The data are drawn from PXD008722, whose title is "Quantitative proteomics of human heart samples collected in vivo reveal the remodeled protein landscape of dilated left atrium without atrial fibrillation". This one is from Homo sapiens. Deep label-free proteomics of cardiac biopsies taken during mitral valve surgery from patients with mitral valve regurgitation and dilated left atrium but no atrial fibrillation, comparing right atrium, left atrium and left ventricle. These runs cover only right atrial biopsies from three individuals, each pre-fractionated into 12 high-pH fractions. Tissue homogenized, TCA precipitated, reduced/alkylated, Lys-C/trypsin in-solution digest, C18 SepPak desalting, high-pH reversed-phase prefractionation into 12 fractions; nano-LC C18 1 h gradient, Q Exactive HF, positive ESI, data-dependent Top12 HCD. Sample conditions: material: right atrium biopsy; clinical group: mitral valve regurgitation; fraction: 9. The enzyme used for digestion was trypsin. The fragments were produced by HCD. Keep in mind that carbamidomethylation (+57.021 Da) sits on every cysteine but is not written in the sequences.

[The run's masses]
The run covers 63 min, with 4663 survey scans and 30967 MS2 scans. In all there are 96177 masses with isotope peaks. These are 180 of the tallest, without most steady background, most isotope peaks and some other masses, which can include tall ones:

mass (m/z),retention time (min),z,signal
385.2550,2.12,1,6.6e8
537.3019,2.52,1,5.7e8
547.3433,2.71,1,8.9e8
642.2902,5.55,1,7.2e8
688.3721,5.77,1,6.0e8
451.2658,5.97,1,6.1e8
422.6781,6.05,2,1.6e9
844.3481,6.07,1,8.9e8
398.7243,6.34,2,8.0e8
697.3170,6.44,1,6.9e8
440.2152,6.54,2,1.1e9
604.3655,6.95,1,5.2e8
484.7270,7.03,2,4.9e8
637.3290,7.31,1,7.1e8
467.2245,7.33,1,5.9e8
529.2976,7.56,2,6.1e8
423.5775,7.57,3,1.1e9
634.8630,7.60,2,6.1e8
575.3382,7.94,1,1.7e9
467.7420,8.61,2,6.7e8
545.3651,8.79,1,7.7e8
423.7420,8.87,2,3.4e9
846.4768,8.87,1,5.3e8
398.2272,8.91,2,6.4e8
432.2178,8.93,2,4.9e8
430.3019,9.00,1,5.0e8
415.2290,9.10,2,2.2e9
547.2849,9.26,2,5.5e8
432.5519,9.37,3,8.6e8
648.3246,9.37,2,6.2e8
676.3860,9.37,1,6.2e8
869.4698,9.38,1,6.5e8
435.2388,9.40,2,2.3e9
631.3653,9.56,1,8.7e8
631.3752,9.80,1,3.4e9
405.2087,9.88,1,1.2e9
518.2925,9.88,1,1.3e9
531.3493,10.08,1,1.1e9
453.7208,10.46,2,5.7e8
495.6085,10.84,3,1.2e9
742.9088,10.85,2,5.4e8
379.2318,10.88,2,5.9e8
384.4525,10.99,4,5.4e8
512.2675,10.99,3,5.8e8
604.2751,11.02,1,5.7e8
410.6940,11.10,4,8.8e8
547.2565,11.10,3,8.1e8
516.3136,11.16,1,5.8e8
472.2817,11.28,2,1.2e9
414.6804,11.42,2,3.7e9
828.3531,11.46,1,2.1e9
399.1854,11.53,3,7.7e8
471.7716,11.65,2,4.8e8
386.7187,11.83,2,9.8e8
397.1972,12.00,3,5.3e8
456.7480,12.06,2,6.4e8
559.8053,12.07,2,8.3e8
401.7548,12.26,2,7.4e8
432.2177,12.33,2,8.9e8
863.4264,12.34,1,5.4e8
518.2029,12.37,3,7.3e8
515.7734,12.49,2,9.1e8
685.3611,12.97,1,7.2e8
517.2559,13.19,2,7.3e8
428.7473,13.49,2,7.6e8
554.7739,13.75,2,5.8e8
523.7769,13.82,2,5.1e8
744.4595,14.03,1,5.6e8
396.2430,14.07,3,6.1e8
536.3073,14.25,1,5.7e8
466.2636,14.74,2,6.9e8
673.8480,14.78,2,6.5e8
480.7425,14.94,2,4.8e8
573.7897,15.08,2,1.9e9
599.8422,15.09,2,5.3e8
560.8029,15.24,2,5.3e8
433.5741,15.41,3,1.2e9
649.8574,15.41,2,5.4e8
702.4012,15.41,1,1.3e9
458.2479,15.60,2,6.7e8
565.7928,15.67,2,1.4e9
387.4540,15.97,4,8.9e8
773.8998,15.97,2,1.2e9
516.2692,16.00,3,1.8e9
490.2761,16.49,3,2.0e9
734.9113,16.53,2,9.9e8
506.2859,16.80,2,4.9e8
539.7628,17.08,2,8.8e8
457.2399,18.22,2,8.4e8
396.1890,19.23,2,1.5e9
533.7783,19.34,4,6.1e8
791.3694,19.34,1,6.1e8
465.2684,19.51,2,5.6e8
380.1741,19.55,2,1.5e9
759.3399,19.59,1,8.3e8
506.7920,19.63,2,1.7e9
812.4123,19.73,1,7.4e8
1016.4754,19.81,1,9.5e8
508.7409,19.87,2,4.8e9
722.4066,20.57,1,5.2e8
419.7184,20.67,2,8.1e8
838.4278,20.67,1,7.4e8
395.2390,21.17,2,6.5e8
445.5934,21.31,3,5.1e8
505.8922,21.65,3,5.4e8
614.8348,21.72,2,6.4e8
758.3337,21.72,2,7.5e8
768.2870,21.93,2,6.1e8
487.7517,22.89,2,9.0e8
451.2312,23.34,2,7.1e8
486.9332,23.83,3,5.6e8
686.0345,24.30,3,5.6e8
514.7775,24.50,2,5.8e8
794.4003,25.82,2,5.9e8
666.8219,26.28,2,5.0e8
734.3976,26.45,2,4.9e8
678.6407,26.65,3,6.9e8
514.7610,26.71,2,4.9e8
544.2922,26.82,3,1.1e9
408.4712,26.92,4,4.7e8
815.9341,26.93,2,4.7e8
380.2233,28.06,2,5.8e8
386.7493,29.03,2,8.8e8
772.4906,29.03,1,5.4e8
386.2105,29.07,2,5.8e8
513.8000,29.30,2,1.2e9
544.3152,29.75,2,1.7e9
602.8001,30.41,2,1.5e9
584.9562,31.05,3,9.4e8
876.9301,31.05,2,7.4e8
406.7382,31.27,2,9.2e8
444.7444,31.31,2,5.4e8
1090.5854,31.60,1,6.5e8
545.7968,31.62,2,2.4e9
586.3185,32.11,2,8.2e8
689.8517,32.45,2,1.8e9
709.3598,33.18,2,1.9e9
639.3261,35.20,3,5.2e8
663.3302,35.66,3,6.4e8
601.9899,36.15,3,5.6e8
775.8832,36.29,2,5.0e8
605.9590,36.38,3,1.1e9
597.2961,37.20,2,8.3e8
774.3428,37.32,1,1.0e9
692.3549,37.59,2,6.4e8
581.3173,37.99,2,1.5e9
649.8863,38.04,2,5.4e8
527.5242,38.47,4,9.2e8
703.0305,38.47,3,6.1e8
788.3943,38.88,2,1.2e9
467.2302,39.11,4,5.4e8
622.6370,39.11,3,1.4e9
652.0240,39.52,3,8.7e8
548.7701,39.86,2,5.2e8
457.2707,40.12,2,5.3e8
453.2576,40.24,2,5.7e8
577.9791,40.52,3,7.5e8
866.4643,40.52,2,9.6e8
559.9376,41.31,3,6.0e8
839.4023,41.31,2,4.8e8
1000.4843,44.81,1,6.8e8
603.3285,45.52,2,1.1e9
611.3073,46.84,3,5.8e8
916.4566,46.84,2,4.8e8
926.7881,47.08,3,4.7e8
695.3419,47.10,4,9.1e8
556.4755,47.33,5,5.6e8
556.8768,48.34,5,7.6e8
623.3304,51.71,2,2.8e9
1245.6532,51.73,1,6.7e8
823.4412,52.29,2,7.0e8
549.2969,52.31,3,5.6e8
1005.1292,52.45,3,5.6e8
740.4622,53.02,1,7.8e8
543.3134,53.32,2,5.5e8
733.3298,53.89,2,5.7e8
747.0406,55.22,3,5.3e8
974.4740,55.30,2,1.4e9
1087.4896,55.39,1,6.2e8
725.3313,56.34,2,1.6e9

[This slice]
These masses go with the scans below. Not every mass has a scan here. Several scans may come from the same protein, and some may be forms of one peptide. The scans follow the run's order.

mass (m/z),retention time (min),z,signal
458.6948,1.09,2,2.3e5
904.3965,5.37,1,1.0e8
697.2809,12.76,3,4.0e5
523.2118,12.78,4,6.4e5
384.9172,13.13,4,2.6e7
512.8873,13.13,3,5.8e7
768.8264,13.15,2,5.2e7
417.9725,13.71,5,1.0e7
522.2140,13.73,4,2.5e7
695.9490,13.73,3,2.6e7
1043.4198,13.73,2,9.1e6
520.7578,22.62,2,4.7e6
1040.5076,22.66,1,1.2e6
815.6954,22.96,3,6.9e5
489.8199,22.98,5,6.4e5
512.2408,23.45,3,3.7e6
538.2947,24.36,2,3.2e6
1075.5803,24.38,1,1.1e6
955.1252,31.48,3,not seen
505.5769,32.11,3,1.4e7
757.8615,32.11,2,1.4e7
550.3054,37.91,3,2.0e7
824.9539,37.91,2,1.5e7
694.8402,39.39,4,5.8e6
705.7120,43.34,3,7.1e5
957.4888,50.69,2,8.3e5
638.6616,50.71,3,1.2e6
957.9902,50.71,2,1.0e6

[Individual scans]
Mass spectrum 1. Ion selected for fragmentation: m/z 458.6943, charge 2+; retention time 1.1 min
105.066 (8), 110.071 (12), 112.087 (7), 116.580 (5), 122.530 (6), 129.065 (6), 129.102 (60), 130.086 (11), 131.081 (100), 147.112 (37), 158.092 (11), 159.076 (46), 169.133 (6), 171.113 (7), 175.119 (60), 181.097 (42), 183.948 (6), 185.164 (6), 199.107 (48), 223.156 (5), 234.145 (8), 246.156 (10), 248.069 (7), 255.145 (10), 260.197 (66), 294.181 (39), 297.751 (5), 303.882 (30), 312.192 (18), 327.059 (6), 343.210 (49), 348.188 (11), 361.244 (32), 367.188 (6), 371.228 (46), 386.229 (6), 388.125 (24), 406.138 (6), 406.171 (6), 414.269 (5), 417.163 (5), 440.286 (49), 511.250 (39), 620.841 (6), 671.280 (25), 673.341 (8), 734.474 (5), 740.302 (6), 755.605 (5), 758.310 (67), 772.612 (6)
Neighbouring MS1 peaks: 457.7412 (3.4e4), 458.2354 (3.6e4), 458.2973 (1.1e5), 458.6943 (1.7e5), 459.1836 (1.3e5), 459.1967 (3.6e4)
Marked peaks: 147.112: y1, 234.145: y2, 348.188: y3, 511.250: y4, 671.280: y5, 758.310: y6, 159.076: b2, 406.138: b4, 129.102: y1-H2O, 130.086: y1-NH3, 740.302: y6-H2O, 406.171: y7-H2O++, 388.125: b4-H2O, 131.081: a2
Peptide: SASCYNSK
How sure: 99%

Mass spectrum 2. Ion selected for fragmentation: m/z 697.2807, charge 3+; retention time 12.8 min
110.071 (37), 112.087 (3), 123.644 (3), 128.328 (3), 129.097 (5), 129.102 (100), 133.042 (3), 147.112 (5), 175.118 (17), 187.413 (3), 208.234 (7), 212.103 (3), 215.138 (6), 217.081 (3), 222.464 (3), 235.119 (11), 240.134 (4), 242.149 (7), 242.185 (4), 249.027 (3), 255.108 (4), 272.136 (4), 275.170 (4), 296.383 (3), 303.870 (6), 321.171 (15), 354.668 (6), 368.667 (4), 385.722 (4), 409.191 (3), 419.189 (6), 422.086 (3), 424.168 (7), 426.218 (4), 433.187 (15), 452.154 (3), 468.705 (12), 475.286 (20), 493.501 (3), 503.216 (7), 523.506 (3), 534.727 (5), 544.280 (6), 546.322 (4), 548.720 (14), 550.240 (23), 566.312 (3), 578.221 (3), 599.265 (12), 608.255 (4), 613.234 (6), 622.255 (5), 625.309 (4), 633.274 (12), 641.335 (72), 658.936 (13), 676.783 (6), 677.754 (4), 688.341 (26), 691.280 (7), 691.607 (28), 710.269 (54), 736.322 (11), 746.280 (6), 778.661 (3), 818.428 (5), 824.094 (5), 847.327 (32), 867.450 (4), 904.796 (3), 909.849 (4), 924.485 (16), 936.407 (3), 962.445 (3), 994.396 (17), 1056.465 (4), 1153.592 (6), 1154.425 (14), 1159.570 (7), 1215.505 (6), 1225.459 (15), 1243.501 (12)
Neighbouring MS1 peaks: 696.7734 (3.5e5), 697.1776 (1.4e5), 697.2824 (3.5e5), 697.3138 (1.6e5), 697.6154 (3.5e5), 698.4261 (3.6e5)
Marked peaks: 175.118: y1, 550.240: y4, 710.269: y5, 847.327: y6, 424.168: y6++, 994.396: y7, 1154.425: y8, 1225.459: y9, 613.234: y9++, 677.754: y10++, 746.280: y11++, 909.849: y13++, 658.936: y14+++, 272.136: b2, 409.191: b3, 599.265: b4, 736.322: b5, 368.667: b5++, 433.187: b6++, 936.407: b7, 468.705: b7++, 548.720: b8++, 1243.501: b9, 622.255: b9++, 255.108: b2-NH3, 1215.505: a9, 691.280: precursor-H2O+++, 691.607: precursor-NH3+++, 110.071: immonium H, 112.087: immonium R-NH3, 133.042: immonium C(cam)
Peptide: DRHW[+3.9949]HEACFHCSQCR
How sure: 90%

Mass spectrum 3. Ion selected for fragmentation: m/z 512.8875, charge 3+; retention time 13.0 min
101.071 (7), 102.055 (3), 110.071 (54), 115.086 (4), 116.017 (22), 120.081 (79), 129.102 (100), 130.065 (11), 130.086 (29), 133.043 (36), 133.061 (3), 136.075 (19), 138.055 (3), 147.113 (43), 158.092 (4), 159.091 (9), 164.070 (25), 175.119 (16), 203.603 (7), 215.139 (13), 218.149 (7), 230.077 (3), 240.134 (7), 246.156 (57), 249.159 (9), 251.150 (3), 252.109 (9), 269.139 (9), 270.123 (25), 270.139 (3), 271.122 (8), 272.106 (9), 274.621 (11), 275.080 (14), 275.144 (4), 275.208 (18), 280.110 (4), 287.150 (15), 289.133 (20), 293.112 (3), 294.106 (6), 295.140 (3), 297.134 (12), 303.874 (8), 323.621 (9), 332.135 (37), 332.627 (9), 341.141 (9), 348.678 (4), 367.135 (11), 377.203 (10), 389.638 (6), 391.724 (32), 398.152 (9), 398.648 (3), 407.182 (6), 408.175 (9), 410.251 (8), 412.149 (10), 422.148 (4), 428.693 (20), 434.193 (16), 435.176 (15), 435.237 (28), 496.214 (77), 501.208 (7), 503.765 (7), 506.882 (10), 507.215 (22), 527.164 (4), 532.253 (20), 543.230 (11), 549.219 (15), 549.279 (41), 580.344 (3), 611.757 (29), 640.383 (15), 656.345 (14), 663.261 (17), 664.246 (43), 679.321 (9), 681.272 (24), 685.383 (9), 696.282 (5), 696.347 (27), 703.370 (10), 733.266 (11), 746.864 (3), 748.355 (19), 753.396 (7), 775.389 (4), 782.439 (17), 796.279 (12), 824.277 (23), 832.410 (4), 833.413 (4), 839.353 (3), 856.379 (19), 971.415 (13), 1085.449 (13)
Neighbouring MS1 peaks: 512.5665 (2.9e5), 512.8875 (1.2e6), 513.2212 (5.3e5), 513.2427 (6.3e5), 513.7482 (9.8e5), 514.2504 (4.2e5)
Marked peaks: 147.113: y1, 275.208: y2, 435.237: y3, 549.279: y4, 275.144: y4++, 696.347: y5, 348.678: y5++, 856.379: y6, 428.693: y6++, 971.415: y7, 1085.449: y8, 543.230: y8++, 611.757: y9++, 408.175: y9+++, 681.272: b5, 341.141: b5++, 129.102: y1-H2O, 130.086: y1-NH3, 532.253: y4-NH3, 679.321: y5-NH3, 839.353: y6-NH3, 696.282: y10-NH3++, 297.134: b2-H2O, 434.193: b3-H2O, 435.176: b3-NH3, 549.219: b4-NH3, 274.621: b4-H2O++, 663.261: b5-H2O, 664.246: b5-NH3, 332.135: b5-H2O++, 332.627: b5-NH3++, 824.277: b6-NH3, 412.149: b6-H2O++, 101.071: a1, 287.150: a2, 506.882: precursor-H2O+++, 507.215: precursor-NH3+++, 230.077: int(ND), 252.109: int(HN), 275.080: int(NC), 289.133: int(CK), 367.135: int(HND), 422.148: int(CFN), 527.164: int(HNDC), 110.071: immonium H, 120.081: immonium F, 133.043: immonium C(cam), 159.091: immonium W
Peptide: QWHNDCFNCKK
How sure: 99%

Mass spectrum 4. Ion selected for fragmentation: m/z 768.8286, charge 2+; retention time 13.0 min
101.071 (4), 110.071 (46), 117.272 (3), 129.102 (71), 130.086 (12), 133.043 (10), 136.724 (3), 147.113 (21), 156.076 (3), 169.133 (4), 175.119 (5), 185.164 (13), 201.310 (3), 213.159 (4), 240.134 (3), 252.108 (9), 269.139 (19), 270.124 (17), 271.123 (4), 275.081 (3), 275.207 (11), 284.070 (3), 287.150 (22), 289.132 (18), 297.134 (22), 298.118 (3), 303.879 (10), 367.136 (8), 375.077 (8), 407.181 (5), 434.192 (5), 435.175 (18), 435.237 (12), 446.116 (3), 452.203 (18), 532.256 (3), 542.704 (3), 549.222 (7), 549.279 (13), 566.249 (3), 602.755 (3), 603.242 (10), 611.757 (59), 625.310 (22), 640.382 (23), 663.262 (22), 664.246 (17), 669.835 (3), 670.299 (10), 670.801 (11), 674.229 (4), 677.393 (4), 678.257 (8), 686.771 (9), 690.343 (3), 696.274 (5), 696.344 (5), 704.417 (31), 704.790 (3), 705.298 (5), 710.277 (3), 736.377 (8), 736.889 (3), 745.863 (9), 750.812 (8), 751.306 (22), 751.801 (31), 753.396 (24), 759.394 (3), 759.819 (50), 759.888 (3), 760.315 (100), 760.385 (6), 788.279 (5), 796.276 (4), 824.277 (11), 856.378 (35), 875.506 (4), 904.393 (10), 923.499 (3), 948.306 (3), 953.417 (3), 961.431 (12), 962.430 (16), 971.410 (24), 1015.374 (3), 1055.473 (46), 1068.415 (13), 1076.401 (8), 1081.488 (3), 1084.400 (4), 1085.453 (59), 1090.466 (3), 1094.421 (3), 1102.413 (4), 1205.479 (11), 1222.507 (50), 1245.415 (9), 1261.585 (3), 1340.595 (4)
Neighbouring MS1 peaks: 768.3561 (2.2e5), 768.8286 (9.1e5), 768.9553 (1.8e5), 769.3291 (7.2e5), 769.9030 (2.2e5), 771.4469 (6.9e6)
The same neutral mass as scan 3, in a different charge state and at about the same time. Shared peaks include scan 3's y2, y3, y4, y5, y6, y7, y8 and y9++.
Marked peaks: 147.113: y1, 275.207: y2, 435.237: y3, 549.279: y4, 696.344: y5, 856.378: y6, 971.410: y7, 1085.453: y8, 1222.507: y9, 611.757: y9++, 704.790: y10++, 452.203: b3, 566.249: b4, 1102.413: b8, 129.102: y1-H2O, 130.086: y1-NH3, 532.256: y4-NH3, 1068.415: y8-NH3, 1205.479: y9-NH3, 602.755: y9-H2O++, 603.242: y9-NH3++, 297.134: b2-H2O, 298.118: b2-NH3, 434.192: b3-H2O, 435.175: b3-NH3, 549.222: b4-NH3, 663.262: b5-H2O, 664.246: b5-NH3, 824.277: b6-NH3, 1084.400: b8-H2O, 542.704: b8-H2O++, 1245.415: b9-NH3, 686.771: b10-H2O++, 101.071: a1, 287.150: a2, 759.819: precursor-H2O++, 760.315: precursor-NH3++, 252.108: int(HN), 275.081: int(NC), 289.132: int(CK), 367.136: int(HND), 110.071: immonium H, 133.043: immonium C(cam), 705.298: y10++ M+1
Peptide: QWHNDCFNCKK
How sure: 99%

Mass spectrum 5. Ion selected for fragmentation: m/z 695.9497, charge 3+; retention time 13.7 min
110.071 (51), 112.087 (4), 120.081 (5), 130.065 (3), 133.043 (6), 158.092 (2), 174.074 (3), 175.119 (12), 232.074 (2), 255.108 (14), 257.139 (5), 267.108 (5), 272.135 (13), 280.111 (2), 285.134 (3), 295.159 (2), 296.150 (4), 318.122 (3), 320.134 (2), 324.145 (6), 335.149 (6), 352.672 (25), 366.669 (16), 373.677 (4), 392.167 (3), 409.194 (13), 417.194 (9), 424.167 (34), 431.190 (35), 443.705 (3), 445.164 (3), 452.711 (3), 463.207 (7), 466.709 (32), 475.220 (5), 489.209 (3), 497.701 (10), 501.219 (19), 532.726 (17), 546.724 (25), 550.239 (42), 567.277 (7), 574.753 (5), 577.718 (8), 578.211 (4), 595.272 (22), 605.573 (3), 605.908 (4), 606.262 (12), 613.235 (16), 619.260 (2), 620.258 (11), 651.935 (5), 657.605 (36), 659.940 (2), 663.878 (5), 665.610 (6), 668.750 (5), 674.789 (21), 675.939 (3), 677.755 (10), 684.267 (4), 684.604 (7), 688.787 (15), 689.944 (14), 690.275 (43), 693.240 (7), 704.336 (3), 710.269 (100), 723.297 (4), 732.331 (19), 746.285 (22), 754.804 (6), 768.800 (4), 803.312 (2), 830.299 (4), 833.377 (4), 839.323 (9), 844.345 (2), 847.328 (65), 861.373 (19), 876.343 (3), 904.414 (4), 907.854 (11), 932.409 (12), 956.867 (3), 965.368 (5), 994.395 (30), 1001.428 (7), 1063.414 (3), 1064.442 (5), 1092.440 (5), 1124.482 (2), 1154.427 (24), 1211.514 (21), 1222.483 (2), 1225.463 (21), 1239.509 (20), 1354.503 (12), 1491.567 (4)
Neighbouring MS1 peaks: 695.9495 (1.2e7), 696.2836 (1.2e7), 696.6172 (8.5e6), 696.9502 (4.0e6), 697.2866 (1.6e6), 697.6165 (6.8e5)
Compared with scan 2, this peptide measures about 3.99 Da lighter. Shared peaks include that scan's y6, y6++, y7, y8, y9, y9++, y10++ and y11++. Moved by the same mass, divided by the ion's charge: scan 2's b4 to 595.272, b5 to 732.331, b5++ to 366.669, b6++ to 431.190, b7 to 932.409.
Marked peaks: 175.119: y1, 335.149: y2, 463.207: y3, 550.239: y4, 710.269: y5, 847.328: y6, 424.167: y6++, 994.395: y7, 497.701: y7++, 1154.427: y8, 577.718: y8++, 1225.463: y9, 613.235: y9++, 1354.503: y10, 677.755: y10++, 1491.567: y11, 746.285: y11++, 839.323: y12++, 907.854: y13++, 605.573: y13+++, 657.605: y14+++, 272.135: b2, 409.194: b3, 595.272: b4, 732.331: b5, 366.669: b5++, 861.373: b6, 431.190: b6++, 932.409: b7, 466.709: b7++, 1092.440: b8, 546.724: b8++, 1239.509: b9, 620.258: b9++, 688.787: b10++, 768.800: b11++, 876.343: b13++, 158.092: y1-NH3, 318.122: y2-NH3, 267.108: y4-NH3++, 693.240: y5-NH3, 830.299: y6-NH3, 668.750: y10-H2O++, 255.108: b2-NH3, 392.167: b3-NH3, 844.345: b6-NH3, 1222.483: b9-NH3, 803.312: b12-H2O++, 567.277: a4, 704.336: a5, 833.377: a6, 904.414: a7, 1064.442: a8, 1211.514: a9, 689.944: precursor-H2O+++, 690.275: precursor-NH3+++, 232.074: int(AC), 257.139: int(FH-CO), 285.134: int(FH), 296.150: int(HW-CO), 324.145: int(HW), 445.164: int(CFH), 110.071: immonium H, 112.087: immonium R-NH3, 120.081: immonium F, 133.043: immonium C(cam), 605.908: y13+++ M+1
Peptide: DRHWHEACFHCSQCR
How sure: 99%

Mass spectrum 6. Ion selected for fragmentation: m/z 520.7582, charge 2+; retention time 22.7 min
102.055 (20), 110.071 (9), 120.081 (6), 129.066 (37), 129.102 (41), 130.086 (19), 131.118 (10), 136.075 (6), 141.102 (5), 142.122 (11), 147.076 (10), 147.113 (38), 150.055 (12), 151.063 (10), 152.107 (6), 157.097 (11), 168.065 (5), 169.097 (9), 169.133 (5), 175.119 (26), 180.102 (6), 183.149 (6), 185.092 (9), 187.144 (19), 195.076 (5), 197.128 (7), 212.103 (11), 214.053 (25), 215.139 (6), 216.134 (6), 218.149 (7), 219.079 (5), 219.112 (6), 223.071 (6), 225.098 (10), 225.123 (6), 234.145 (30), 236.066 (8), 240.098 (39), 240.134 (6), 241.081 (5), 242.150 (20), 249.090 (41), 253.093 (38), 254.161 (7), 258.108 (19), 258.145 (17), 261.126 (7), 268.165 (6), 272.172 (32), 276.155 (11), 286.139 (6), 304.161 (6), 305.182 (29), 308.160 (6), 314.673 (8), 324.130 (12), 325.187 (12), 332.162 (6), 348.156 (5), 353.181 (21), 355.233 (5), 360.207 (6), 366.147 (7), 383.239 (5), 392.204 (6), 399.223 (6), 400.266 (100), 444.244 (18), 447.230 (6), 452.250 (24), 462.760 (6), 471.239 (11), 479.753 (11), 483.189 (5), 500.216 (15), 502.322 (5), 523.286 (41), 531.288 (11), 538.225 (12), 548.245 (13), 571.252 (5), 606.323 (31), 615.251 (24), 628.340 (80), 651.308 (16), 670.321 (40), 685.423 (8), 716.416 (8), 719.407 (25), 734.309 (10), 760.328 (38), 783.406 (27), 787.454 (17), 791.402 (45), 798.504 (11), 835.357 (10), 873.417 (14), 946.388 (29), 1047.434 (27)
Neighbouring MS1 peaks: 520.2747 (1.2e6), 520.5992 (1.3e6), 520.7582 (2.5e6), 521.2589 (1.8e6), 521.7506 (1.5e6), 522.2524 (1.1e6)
Marked peaks: 147.113: y1, 234.145: y2, 305.182: y3, 452.250: y4, 523.286: y5, 670.321: y6, 783.406: y7, 392.204: y7++, 258.108: b2, 129.102: y1-H2O, 130.086: y1-NH3, 216.134: y2-H2O, 606.323: y6-CH4SO, 719.407: y7-CH4SO, 360.207: y7-CH4SO++, 447.230: y8-H2O++, 240.098: b2-H2O, 241.081: b2-NH3, 353.181: b3-H2O, 500.216: b4-H2O, 571.252: b5-H2O, 102.055: a1, 332.162: int(IM[+15.9949]A), 366.147: int(M[+15.9949]AF), 120.081: immonium F
Peptide: EQIM[+15.9949]AFASK
How sure: 99%

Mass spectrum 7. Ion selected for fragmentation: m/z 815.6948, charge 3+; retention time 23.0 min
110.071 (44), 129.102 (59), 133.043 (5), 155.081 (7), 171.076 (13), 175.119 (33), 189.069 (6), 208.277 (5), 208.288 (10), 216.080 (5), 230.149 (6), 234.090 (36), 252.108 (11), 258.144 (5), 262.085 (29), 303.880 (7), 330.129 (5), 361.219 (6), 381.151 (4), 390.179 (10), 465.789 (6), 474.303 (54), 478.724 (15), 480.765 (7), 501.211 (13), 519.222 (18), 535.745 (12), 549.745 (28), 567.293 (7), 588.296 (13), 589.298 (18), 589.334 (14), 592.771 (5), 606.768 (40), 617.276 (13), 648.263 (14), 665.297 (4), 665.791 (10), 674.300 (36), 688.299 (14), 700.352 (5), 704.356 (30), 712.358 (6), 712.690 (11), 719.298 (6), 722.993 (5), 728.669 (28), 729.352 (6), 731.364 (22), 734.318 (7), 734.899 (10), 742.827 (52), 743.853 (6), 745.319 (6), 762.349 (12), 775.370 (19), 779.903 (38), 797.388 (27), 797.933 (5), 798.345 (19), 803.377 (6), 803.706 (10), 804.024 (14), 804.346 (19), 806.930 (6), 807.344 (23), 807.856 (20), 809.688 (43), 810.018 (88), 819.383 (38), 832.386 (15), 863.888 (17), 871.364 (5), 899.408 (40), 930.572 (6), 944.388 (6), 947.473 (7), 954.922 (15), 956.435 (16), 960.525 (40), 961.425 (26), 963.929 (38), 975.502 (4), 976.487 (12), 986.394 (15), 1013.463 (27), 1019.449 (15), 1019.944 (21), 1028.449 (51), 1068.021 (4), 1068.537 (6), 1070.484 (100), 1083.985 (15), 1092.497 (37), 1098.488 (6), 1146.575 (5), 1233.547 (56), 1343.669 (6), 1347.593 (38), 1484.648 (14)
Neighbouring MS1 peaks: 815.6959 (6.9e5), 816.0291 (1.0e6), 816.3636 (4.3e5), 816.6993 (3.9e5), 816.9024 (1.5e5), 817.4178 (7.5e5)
Marked peaks: 175.119: y1, 361.219: y3, 474.303: y4, 589.334: y5, 704.356: y6, 819.383: y7, 956.435: y8, 478.724: y8++, 1013.463: y9, 1070.484: y10, 535.745: y10++, 1233.547: y11, 617.276: y11++, 1347.593: y12, 674.300: y12++, 1484.648: y13, 742.827: y13++, 807.344: y14++, 863.888: y15++, 899.408: y16++, 963.929: y17++, 1028.449: y18++, 1092.497: y19++, 728.669: y19+++, 762.349: y20+++, 262.085: b2, 390.179: b3, 519.222: b4, 648.263: b5, 719.298: b6, 832.386: b7, 961.425: b8, 1098.488: b9, 549.745: b9++, 606.768: b10++, 688.299: b11++, 745.319: b13++, 871.364: b15++, 986.394: b17++, 665.297: y12-H2O++, 665.791: y12-NH3++, 734.318: y13-NH3++, 798.345: y14-H2O++, 954.922: y17-H2O++, 1019.449: y18-H2O++, 1019.944: y18-NH3++, 1083.985: y19-NH3++, 501.211: b4-H2O, 133.043: a1, 234.090: a2, 809.688: precursor-H2O+++, 810.018: precursor-NH3+++, 230.149: int(TK), 252.108: int(HN), 258.144: int(KE), 330.129: int(EEA), 381.151: int(EHN), 110.071: immonium H
Peptide: CTKEEAIEHNYGGHDDDLSVR
How sure: 99%

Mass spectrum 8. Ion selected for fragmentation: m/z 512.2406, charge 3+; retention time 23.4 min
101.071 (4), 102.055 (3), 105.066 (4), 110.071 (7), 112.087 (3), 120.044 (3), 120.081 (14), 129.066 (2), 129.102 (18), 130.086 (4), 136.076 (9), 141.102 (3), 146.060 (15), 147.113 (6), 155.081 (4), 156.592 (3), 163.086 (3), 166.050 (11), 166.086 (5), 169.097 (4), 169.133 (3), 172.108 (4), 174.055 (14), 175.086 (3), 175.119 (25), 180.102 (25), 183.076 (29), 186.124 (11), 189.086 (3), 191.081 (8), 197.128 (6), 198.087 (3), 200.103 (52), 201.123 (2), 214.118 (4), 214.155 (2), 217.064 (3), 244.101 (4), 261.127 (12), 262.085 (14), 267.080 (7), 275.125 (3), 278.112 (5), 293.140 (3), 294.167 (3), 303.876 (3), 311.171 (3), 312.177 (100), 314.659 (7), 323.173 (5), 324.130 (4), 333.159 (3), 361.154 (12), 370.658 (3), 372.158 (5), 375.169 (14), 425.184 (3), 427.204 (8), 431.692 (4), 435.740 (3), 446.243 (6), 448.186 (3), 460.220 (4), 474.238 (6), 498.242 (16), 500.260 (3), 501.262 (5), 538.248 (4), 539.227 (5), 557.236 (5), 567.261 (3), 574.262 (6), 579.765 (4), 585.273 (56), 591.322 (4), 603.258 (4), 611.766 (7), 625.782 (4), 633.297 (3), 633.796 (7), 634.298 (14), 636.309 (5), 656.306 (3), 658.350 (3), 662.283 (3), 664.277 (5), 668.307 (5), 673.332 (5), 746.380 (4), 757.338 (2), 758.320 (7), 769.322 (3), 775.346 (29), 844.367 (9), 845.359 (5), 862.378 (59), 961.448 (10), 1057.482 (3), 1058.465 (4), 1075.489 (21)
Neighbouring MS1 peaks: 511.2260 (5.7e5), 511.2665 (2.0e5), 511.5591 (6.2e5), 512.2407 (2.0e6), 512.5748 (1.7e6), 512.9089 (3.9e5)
Marked peaks: 175.119: y1, 312.177: y2, 156.592: y2++, 427.204: y3, 498.242: y4, 585.273: y5, 293.140: y5++, 775.346: y6, 862.378: y7, 431.692: y7++, 961.448: y8, 1075.489: y9, 538.248: y9++, 611.766: y10++, 668.307: y11++, 200.103: b2, 460.220: b4, 574.262: b5, 673.332: b6, 294.167: y2-H2O, 567.261: y5-H2O, 757.338: y6-H2O, 758.320: y6-NH3, 844.367: y7-H2O, 845.359: y7-NH3, 1057.482: y9-H2O, 1058.465: y9-NH3, 579.765: y10-CH4SO++, 603.258: y10-NH3++, 636.309: y11-CH4SO++, 183.076: b2-NH3, 557.236: b5-NH3, 656.306: b6-NH3, 172.108: a2, 186.124: int(NV-CO), 214.118: int(NV), 261.127: int(IM[+15.9949]), 262.085: int(M[+15.9949]N), 278.112: int(SW[+3.9949]), 324.130: int(ADH), 361.154: int(M[+15.9949]NV), 375.169: int(IM[+15.9949]N), 448.186: int(M[+15.9949]NVS), 474.238: int(IM[+15.9949]NV), 101.071: immonium Q, 110.071: immonium H, 112.087: immonium R-NH3
Peptide: AQIM[+15.9949]NVSW[+3.9949]SADHR
How sure: 90%

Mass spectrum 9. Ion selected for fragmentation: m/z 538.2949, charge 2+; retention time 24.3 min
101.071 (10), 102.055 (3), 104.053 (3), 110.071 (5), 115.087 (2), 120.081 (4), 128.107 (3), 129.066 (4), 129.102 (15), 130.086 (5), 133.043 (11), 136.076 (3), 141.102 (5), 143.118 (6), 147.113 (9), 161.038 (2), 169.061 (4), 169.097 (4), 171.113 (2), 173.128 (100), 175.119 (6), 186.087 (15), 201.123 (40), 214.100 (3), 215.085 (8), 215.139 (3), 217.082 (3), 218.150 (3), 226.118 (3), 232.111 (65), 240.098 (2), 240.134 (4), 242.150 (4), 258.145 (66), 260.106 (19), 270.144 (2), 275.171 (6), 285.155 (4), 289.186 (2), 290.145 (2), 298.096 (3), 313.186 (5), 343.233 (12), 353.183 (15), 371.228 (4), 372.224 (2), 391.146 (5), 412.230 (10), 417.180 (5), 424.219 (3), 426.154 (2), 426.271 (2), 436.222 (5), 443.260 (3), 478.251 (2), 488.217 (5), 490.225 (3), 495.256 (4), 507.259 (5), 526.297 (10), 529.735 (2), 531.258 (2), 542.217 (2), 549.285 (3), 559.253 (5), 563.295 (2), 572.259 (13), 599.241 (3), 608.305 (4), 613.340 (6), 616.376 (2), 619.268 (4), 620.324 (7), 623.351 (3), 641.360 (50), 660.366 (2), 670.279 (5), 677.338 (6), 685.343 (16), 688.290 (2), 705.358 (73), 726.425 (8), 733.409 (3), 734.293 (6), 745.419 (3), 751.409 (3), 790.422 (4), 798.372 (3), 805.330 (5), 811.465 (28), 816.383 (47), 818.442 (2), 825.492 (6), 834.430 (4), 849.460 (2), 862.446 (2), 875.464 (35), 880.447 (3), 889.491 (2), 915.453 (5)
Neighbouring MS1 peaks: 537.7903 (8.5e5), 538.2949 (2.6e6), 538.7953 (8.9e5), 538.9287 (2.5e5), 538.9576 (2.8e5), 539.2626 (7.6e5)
Marked peaks: 147.113: y1, 218.150: y2, 289.186: y3, 436.222: y4, 507.259: y5, 608.305: y6, 705.358: y7, 353.183: y7++, 818.442: y8, 875.464: y9, 201.123: b2, 258.145: b3, 371.228: b4, 129.102: y1-H2O, 130.086: y1-NH3, 372.224: y4-CH4SO, 443.260: y5-CH4SO, 641.360: y7-CH4SO, 811.465: y9-CH4SO, 240.134: b3-H2O, 173.128: a2, 343.233: a4, 270.144: int(PTA), 417.180: int(PTAM[+15.9949]), 488.217: int(PTAM[+15.9949]A), 559.253: int(PTAM[+15.9949]AA), 104.053: immonium M
Peptide: TVGLPTAM[+15.9949]AAK
How sure: 99%

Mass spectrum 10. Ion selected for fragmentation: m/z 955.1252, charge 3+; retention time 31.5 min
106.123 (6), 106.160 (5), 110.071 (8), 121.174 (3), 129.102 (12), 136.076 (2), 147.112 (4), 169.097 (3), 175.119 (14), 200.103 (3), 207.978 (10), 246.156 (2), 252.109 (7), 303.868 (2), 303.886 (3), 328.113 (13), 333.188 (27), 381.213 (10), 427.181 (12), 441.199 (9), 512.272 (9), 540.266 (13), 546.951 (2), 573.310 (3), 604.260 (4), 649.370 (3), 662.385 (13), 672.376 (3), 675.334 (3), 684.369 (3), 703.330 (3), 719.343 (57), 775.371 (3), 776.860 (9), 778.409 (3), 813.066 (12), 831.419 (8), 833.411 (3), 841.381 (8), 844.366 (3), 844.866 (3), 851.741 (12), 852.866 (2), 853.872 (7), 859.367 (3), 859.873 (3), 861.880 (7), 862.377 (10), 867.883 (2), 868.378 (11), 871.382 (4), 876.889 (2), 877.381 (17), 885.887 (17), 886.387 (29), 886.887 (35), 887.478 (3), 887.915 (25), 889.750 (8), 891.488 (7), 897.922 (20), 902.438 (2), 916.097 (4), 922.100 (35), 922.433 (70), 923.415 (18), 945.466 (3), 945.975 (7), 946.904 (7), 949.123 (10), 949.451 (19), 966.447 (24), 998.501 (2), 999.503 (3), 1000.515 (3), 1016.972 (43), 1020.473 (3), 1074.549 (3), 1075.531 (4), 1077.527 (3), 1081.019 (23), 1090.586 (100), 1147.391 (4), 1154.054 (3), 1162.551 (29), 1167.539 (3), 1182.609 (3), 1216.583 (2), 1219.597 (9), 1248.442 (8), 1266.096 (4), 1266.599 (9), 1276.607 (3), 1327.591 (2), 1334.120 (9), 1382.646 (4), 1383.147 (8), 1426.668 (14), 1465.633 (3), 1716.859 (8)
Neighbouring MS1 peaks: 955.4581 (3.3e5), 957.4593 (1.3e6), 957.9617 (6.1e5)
Marked peaks: 175.119: y1, 246.156: y2, 333.188: y3, 675.334: y6, 1020.473: y11, 1167.539: y12, 719.343: y14++, 776.860: y15++, 841.381: y16++, 897.922: y17++, 966.447: y18++, 1016.972: y19++, 1081.019: y20++, 1162.551: y21++, 1276.607: y23++, 1334.120: y24++, 889.750: y24+++, 1382.646: y25++, 922.100: y25+++, 427.181: b4, 540.266: b5, 703.330: b6, 831.419: b7, 1182.609: b10, 1426.668: b12, 1266.096: b23++, 1154.054: y21-NH3++, 512.272: a5, 949.123: precursor-H2O+++, 949.451: precursor-NH3+++, 328.113: int(PDD), 441.199: int(PDDI), 604.260: int(PDDIY), 110.071: immonium H, 136.076: immonium Y, 922.433: y25+++ M+1, 1266.599: b23++ M+1, 1383.147: y25++ M+1
Peptide: VPDDIYKTHLEN[+0.9840]NRFGGSGSQVDSAR
How sure: 98%

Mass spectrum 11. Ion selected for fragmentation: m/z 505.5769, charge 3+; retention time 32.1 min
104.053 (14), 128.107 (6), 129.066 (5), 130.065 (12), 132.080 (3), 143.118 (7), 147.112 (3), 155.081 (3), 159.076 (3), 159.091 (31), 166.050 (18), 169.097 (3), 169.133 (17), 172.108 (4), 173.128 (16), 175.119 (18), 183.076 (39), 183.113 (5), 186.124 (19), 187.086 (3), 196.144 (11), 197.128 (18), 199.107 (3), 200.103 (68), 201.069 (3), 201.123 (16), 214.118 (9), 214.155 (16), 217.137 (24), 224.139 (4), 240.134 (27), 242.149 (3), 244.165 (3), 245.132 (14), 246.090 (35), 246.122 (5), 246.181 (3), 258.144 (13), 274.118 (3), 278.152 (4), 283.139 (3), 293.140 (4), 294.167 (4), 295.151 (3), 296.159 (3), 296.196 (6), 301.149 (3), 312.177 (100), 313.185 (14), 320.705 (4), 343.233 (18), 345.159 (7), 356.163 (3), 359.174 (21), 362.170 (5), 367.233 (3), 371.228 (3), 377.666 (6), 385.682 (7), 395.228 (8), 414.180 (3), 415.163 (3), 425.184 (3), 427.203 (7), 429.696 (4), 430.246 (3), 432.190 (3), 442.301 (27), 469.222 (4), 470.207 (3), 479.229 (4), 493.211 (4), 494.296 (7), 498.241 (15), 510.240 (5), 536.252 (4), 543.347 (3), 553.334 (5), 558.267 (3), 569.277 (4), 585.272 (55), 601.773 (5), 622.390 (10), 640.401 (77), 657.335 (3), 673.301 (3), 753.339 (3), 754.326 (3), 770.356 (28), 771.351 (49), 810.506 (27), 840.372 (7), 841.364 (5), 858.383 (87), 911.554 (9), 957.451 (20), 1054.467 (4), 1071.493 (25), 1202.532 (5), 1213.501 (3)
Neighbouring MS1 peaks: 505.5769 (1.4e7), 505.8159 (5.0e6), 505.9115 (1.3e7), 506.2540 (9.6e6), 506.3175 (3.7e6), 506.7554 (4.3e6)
Relative to scan 8, the neutral mass is about 19.99 Da lighter. The peaks in common include that scan's b2, y1, y2, y3, y4, y5 and y5++. Shifted by that mass, divided by the ion's charge: scan 8's y10++ to 601.773.
Marked peaks: 175.119: y1, 312.177: y2, 427.203: y3, 498.241: y4, 585.272: y5, 293.140: y5++, 771.351: y6, 858.383: y7, 429.696: y7++, 957.451: y8, 479.229: y8++, 1071.493: y9, 536.252: y9++, 1202.532: y10, 601.773: y10++, 200.103: b2, 313.185: b3, 558.267: b5, 657.335: b6, 294.167: y2-H2O, 295.151: y2-NH3, 753.339: y6-H2O, 754.326: y6-NH3, 377.666: y6-NH3++, 840.372: y7-H2O, 841.364: y7-NH3, 1054.467: y9-NH3, 183.076: b2-NH3, 296.159: b3-NH3, 172.108: a2, 159.076: int(SA), 186.124: int(NV-CO), 214.118: int(NV), 214.155: int(QI-CO), 217.137: int(IM-CO), 242.149: int(QI), 245.132: int(IM), 246.090: int(MN), 246.122: int(SW-CO), 274.118: int(SW), 283.139: int(NVS-H2O), 301.149: int(NVS), 345.159: int(MNV), 359.174: int(IMN), 432.190: int(MNVS), 104.053: immonium M, 159.091: immonium W
Peptide: AQIMNVSWSADHR
How sure: 99%

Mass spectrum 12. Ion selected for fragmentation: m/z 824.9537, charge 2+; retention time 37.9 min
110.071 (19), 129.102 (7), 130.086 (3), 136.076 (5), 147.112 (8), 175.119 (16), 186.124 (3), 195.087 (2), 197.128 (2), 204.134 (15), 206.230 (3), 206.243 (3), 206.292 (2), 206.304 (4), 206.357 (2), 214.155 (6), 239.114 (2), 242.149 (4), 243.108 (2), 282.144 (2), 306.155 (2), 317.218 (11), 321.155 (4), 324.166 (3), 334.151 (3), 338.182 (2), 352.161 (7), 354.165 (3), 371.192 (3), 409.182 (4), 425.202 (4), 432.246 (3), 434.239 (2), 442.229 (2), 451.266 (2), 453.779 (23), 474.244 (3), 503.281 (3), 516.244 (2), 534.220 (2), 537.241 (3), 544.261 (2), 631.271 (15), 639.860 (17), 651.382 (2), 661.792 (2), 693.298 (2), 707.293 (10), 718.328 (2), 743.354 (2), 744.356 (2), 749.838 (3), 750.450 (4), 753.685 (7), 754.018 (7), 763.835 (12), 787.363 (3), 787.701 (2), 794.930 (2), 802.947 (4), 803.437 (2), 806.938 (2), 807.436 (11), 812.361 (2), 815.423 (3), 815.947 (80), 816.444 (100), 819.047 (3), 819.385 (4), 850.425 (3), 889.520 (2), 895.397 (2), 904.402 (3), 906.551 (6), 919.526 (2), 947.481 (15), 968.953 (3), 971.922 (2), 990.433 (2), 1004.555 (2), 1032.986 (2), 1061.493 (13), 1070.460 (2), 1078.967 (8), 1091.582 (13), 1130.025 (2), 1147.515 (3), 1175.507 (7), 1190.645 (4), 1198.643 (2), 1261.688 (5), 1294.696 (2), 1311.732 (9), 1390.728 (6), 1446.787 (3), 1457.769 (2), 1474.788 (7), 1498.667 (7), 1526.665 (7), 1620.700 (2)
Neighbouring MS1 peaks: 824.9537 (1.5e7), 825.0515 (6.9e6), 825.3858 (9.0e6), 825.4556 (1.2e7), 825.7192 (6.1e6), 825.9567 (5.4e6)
Marked peaks: 175.119: y1, 338.182: y2, 451.266: y3, 651.382: y5, 750.450: y6, 906.551: y7, 453.779: y7++, 639.860: y11++, 242.149: b2, 371.192: b3, 442.229: b4, 743.354: b7, 1198.643: b11, 1311.732: b12, 1474.788: b13, 321.155: y2-NH3, 434.239: y3-NH3, 889.520: y7-NH3, 1004.555: y8-NH3, 1091.582: y9-NH3, 1190.645: y10-NH3, 1261.688: y11-NH3, 1390.728: y12-NH3, 354.165: b3-NH3, 425.202: b4-NH3, 1294.696: b12-NH3, 1457.769: b13-NH3, 214.155: a2, 1446.787: a13, 815.947: precursor-H2O++, 816.444: precursor-NH3++, 136.076: immonium Y
Peptide: QLEAVSDRVTVLYR
How sure: 99%

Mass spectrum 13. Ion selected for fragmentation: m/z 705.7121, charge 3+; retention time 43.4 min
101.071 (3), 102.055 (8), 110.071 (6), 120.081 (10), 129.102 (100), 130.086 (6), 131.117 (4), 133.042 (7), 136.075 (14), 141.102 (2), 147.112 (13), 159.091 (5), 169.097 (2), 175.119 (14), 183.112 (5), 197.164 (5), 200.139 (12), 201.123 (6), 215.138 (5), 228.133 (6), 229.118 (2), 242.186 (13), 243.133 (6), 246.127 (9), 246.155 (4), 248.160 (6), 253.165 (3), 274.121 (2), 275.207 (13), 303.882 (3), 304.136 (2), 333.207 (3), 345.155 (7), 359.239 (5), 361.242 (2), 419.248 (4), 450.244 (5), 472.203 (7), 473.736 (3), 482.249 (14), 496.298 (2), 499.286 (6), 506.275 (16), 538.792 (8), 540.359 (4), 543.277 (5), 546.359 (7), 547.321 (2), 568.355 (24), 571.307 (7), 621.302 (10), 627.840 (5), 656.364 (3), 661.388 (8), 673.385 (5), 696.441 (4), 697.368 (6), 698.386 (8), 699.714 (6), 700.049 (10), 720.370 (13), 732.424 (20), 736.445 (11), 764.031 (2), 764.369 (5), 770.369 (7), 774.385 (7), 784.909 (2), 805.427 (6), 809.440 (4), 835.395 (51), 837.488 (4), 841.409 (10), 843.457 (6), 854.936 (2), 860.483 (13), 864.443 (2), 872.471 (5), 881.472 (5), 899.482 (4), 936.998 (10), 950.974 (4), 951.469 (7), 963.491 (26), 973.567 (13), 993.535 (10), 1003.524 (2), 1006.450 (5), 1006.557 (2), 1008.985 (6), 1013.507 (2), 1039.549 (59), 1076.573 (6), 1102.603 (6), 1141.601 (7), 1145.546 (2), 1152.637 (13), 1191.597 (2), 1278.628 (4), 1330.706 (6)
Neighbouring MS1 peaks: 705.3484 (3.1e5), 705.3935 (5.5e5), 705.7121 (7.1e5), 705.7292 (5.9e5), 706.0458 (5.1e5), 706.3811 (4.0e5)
Marked peaks: 175.119: y1, 506.275: y4, 621.302: y5, 720.370: y6, 835.395: y7, 963.491: y8, 482.249: y8++, 1076.573: y9, 538.792: y9++, 1191.597: y10, 1278.628: y11, 774.385: y14++, 568.355: b5, 333.207: b6++, 736.445: b7, 837.488: b8, 1039.549: b10, 1152.637: b11, 698.386: b13++, 805.427: b15++, 473.736: y8-NH3++, 253.165: b2-NH3, 540.359: a5, 699.714: precursor-H2O+++, 472.203: int(PATSD), 101.071: immonium Q, 700.049: precursor-H2O+++ M+1
Peptide: IRQGLPATSDIKDVDSLMR
How sure: 99%

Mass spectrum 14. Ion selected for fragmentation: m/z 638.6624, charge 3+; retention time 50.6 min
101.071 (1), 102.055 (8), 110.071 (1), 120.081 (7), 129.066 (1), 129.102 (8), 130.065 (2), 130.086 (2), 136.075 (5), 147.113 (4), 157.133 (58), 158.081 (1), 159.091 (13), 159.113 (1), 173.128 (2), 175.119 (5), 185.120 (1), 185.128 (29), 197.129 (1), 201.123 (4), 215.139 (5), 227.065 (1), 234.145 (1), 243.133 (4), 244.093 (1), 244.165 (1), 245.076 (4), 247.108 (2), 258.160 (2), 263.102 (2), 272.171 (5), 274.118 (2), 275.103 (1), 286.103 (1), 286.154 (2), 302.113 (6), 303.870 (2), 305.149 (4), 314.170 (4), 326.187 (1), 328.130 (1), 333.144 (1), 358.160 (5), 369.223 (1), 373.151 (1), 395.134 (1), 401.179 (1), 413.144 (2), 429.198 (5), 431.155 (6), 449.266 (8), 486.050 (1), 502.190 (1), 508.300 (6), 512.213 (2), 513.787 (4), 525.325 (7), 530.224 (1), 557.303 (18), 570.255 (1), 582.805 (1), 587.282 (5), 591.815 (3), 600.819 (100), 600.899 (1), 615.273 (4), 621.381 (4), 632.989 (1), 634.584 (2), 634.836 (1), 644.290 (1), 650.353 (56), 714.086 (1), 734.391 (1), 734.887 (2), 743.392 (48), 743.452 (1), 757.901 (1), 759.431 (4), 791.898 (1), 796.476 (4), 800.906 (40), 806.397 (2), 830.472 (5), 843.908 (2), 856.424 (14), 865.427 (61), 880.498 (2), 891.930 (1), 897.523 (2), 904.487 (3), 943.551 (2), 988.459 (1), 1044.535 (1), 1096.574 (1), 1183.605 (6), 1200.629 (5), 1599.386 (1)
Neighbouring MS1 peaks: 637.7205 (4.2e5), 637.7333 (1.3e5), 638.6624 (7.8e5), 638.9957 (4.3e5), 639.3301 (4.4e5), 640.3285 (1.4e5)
Marked peaks: 175.119: y1, 272.171: y2, 525.325: y4, 796.476: y7, 897.523: y8, 449.266: y8++, 513.787: y9++, 557.303: y10++, 1200.629: y11, 600.819: y11++, 650.353: y12++, 743.392: y13++, 800.906: y14++, 865.427: y15++, 185.128: b2, 314.170: b3, 429.198: b4, 615.273: b5, 508.300: y4-NH3, 621.381: y5-NH3, 880.498: y8-NH3, 1096.574: y10-NH3, 1183.605: y11-NH3, 591.815: y11-H2O++, 734.391: y13-H2O++, 791.898: y14-H2O++, 856.424: y15-H2O++, 157.133: a2, 587.282: a5, 632.989: precursor-NH3+++, 215.139: int(LE-CO), 227.065: int(ED-H2O), 243.133: int(LE), 245.076: int(ED), 258.160: int(WV-CO), 274.118: int(DW-CO), 286.154: int(WV), 302.113: int(DW), 358.160: int(LED), 401.179: int(DWV), 413.144: int(EDW-H2O), 431.155: int(EDW), 530.224: int(EDWV), 102.055: immonium E, 159.091: immonium W, 734.887: y13-H2O++ M+1
Peptide: ALEDWVSSETSALPRPR
How sure: 99%

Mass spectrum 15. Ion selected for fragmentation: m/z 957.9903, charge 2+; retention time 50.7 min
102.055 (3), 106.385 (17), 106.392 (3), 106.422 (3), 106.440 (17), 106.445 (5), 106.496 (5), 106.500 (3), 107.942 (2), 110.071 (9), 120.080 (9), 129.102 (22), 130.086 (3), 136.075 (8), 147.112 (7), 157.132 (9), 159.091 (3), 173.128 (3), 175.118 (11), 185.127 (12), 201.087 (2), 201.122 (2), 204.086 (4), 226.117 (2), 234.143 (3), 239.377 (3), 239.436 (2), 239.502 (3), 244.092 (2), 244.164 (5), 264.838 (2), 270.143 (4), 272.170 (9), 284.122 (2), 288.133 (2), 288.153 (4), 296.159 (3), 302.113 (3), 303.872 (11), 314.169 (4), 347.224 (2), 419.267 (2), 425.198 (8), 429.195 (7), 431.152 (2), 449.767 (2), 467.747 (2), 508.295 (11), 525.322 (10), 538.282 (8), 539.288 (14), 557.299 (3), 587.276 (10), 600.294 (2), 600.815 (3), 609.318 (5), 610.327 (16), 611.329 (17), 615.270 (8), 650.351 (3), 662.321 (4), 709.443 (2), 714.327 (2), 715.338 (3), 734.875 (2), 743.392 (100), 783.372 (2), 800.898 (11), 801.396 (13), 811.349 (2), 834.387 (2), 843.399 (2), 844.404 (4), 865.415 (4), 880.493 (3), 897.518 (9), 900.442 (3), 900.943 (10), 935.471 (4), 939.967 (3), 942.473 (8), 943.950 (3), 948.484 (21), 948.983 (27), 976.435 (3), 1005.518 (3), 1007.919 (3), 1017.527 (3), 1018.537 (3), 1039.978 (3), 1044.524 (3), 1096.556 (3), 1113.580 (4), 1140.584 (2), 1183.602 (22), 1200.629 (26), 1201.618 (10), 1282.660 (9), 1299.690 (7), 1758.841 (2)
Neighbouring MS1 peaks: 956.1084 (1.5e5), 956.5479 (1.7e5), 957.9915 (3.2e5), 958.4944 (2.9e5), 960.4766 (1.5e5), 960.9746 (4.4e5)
Marked peaks: 175.118: y1, 272.170: y2, 525.322: y4, 709.443: y6, 897.518: y8, 1113.580: y10, 557.299: y10++, 1200.629: y11, 600.815: y11++, 1299.690: y12, 650.351: y12++, 743.392: y13++, 800.898: y14++, 865.415: y15++, 185.127: b2, 314.169: b3, 429.195: b4, 615.270: b5, 508.295: y4-NH3, 880.493: y8-NH3, 1096.556: y10-NH3, 1183.602: y11-NH3, 1282.660: y12-NH3, 734.875: y13-NH3++, 296.159: b3-H2O, 157.132: a2, 587.276: a5, 948.484: precursor-H2O++, 302.113: int(DW), 431.152: int(EDW), 102.055: immonium E, 159.091: immonium W, 801.396: y14++ M+1, 948.983: precursor-H2O++ M+1
Peptide: ALEDWVSSETSALPRPR isolated at M+1
How sure: 99%

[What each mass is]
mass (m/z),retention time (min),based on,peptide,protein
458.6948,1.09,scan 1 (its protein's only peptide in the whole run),SASCYNSK,TMLHE (rests on one peptide)
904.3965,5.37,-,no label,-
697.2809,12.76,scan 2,DRHW[+3.9949]HEACFHCSQCR,FHL2
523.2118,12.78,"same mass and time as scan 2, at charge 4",DRHW[+3.9949]HEACFHCSQCR,FHL2
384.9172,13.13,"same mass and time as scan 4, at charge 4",QWHNDCFNCKK,FHL2
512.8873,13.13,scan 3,QWHNDCFNCKK,FHL2
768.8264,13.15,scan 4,QWHNDCFNCKK,FHL2
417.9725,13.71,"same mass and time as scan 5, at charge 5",DRHWHEACFHCSQCR,FHL2
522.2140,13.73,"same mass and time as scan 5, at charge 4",DRHWHEACFHCSQCR,FHL2
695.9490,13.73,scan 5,DRHWHEACFHCSQCR,FHL2
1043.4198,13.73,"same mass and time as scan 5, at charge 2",DRHWHEACFHCSQCR,FHL2
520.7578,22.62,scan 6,EQIM[+15.9949]AFASK,COQ6
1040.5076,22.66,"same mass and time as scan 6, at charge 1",EQIM[+15.9949]AFASK,COQ6
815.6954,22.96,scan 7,CTKEEAIEHNYGGHDDDLSVR,USP7
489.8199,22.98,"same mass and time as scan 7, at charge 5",CTKEEAIEHNYGGHDDDLSVR,USP7
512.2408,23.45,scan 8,AQIM[+15.9949]NVSW[+3.9949]SADHR,DBT
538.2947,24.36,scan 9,TVGLPTAM[+15.9949]AAK,AASS
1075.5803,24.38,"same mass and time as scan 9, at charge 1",TVGLPTAM[+15.9949]AAK,AASS
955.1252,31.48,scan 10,VPDDIYKTHLEN[+0.9840]NRFGGSGSQVDSAR,PSMD2
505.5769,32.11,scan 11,AQIMNVSWSADHR,DBT
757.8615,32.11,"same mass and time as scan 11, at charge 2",AQIMNVSWSADHR,DBT
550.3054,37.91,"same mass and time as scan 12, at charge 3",QLEAVSDRVTVLYR,COQ6
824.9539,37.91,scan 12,QLEAVSDRVTVLYR,COQ6
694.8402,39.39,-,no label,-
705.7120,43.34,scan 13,IRQGLPATSDIKDVDSLMR,ATP8A1
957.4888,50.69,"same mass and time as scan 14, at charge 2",ALEDWVSSETSALPRPR,DCAF8
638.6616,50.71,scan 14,ALEDWVSSETSALPRPR,DCAF8
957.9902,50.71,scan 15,ALEDWVSSETSALPRPR isolated at M+1,DCAF8

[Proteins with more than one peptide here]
- Scans 2, 3, 4 and 5: 2 peptides of Four and a half LIM domains protein 2 (FHL2, Q14192). These scans cover residues 58-72 and 243-253 of its 279 residues.
- Scans 6 and 12: 2 peptides of Ubiquinone biosynthesis monooxygenase COQ6, mitochondrial (COQ6, Q9Y2Z9). These scans cover residues 155-168 and 460-468 of its 468 residues.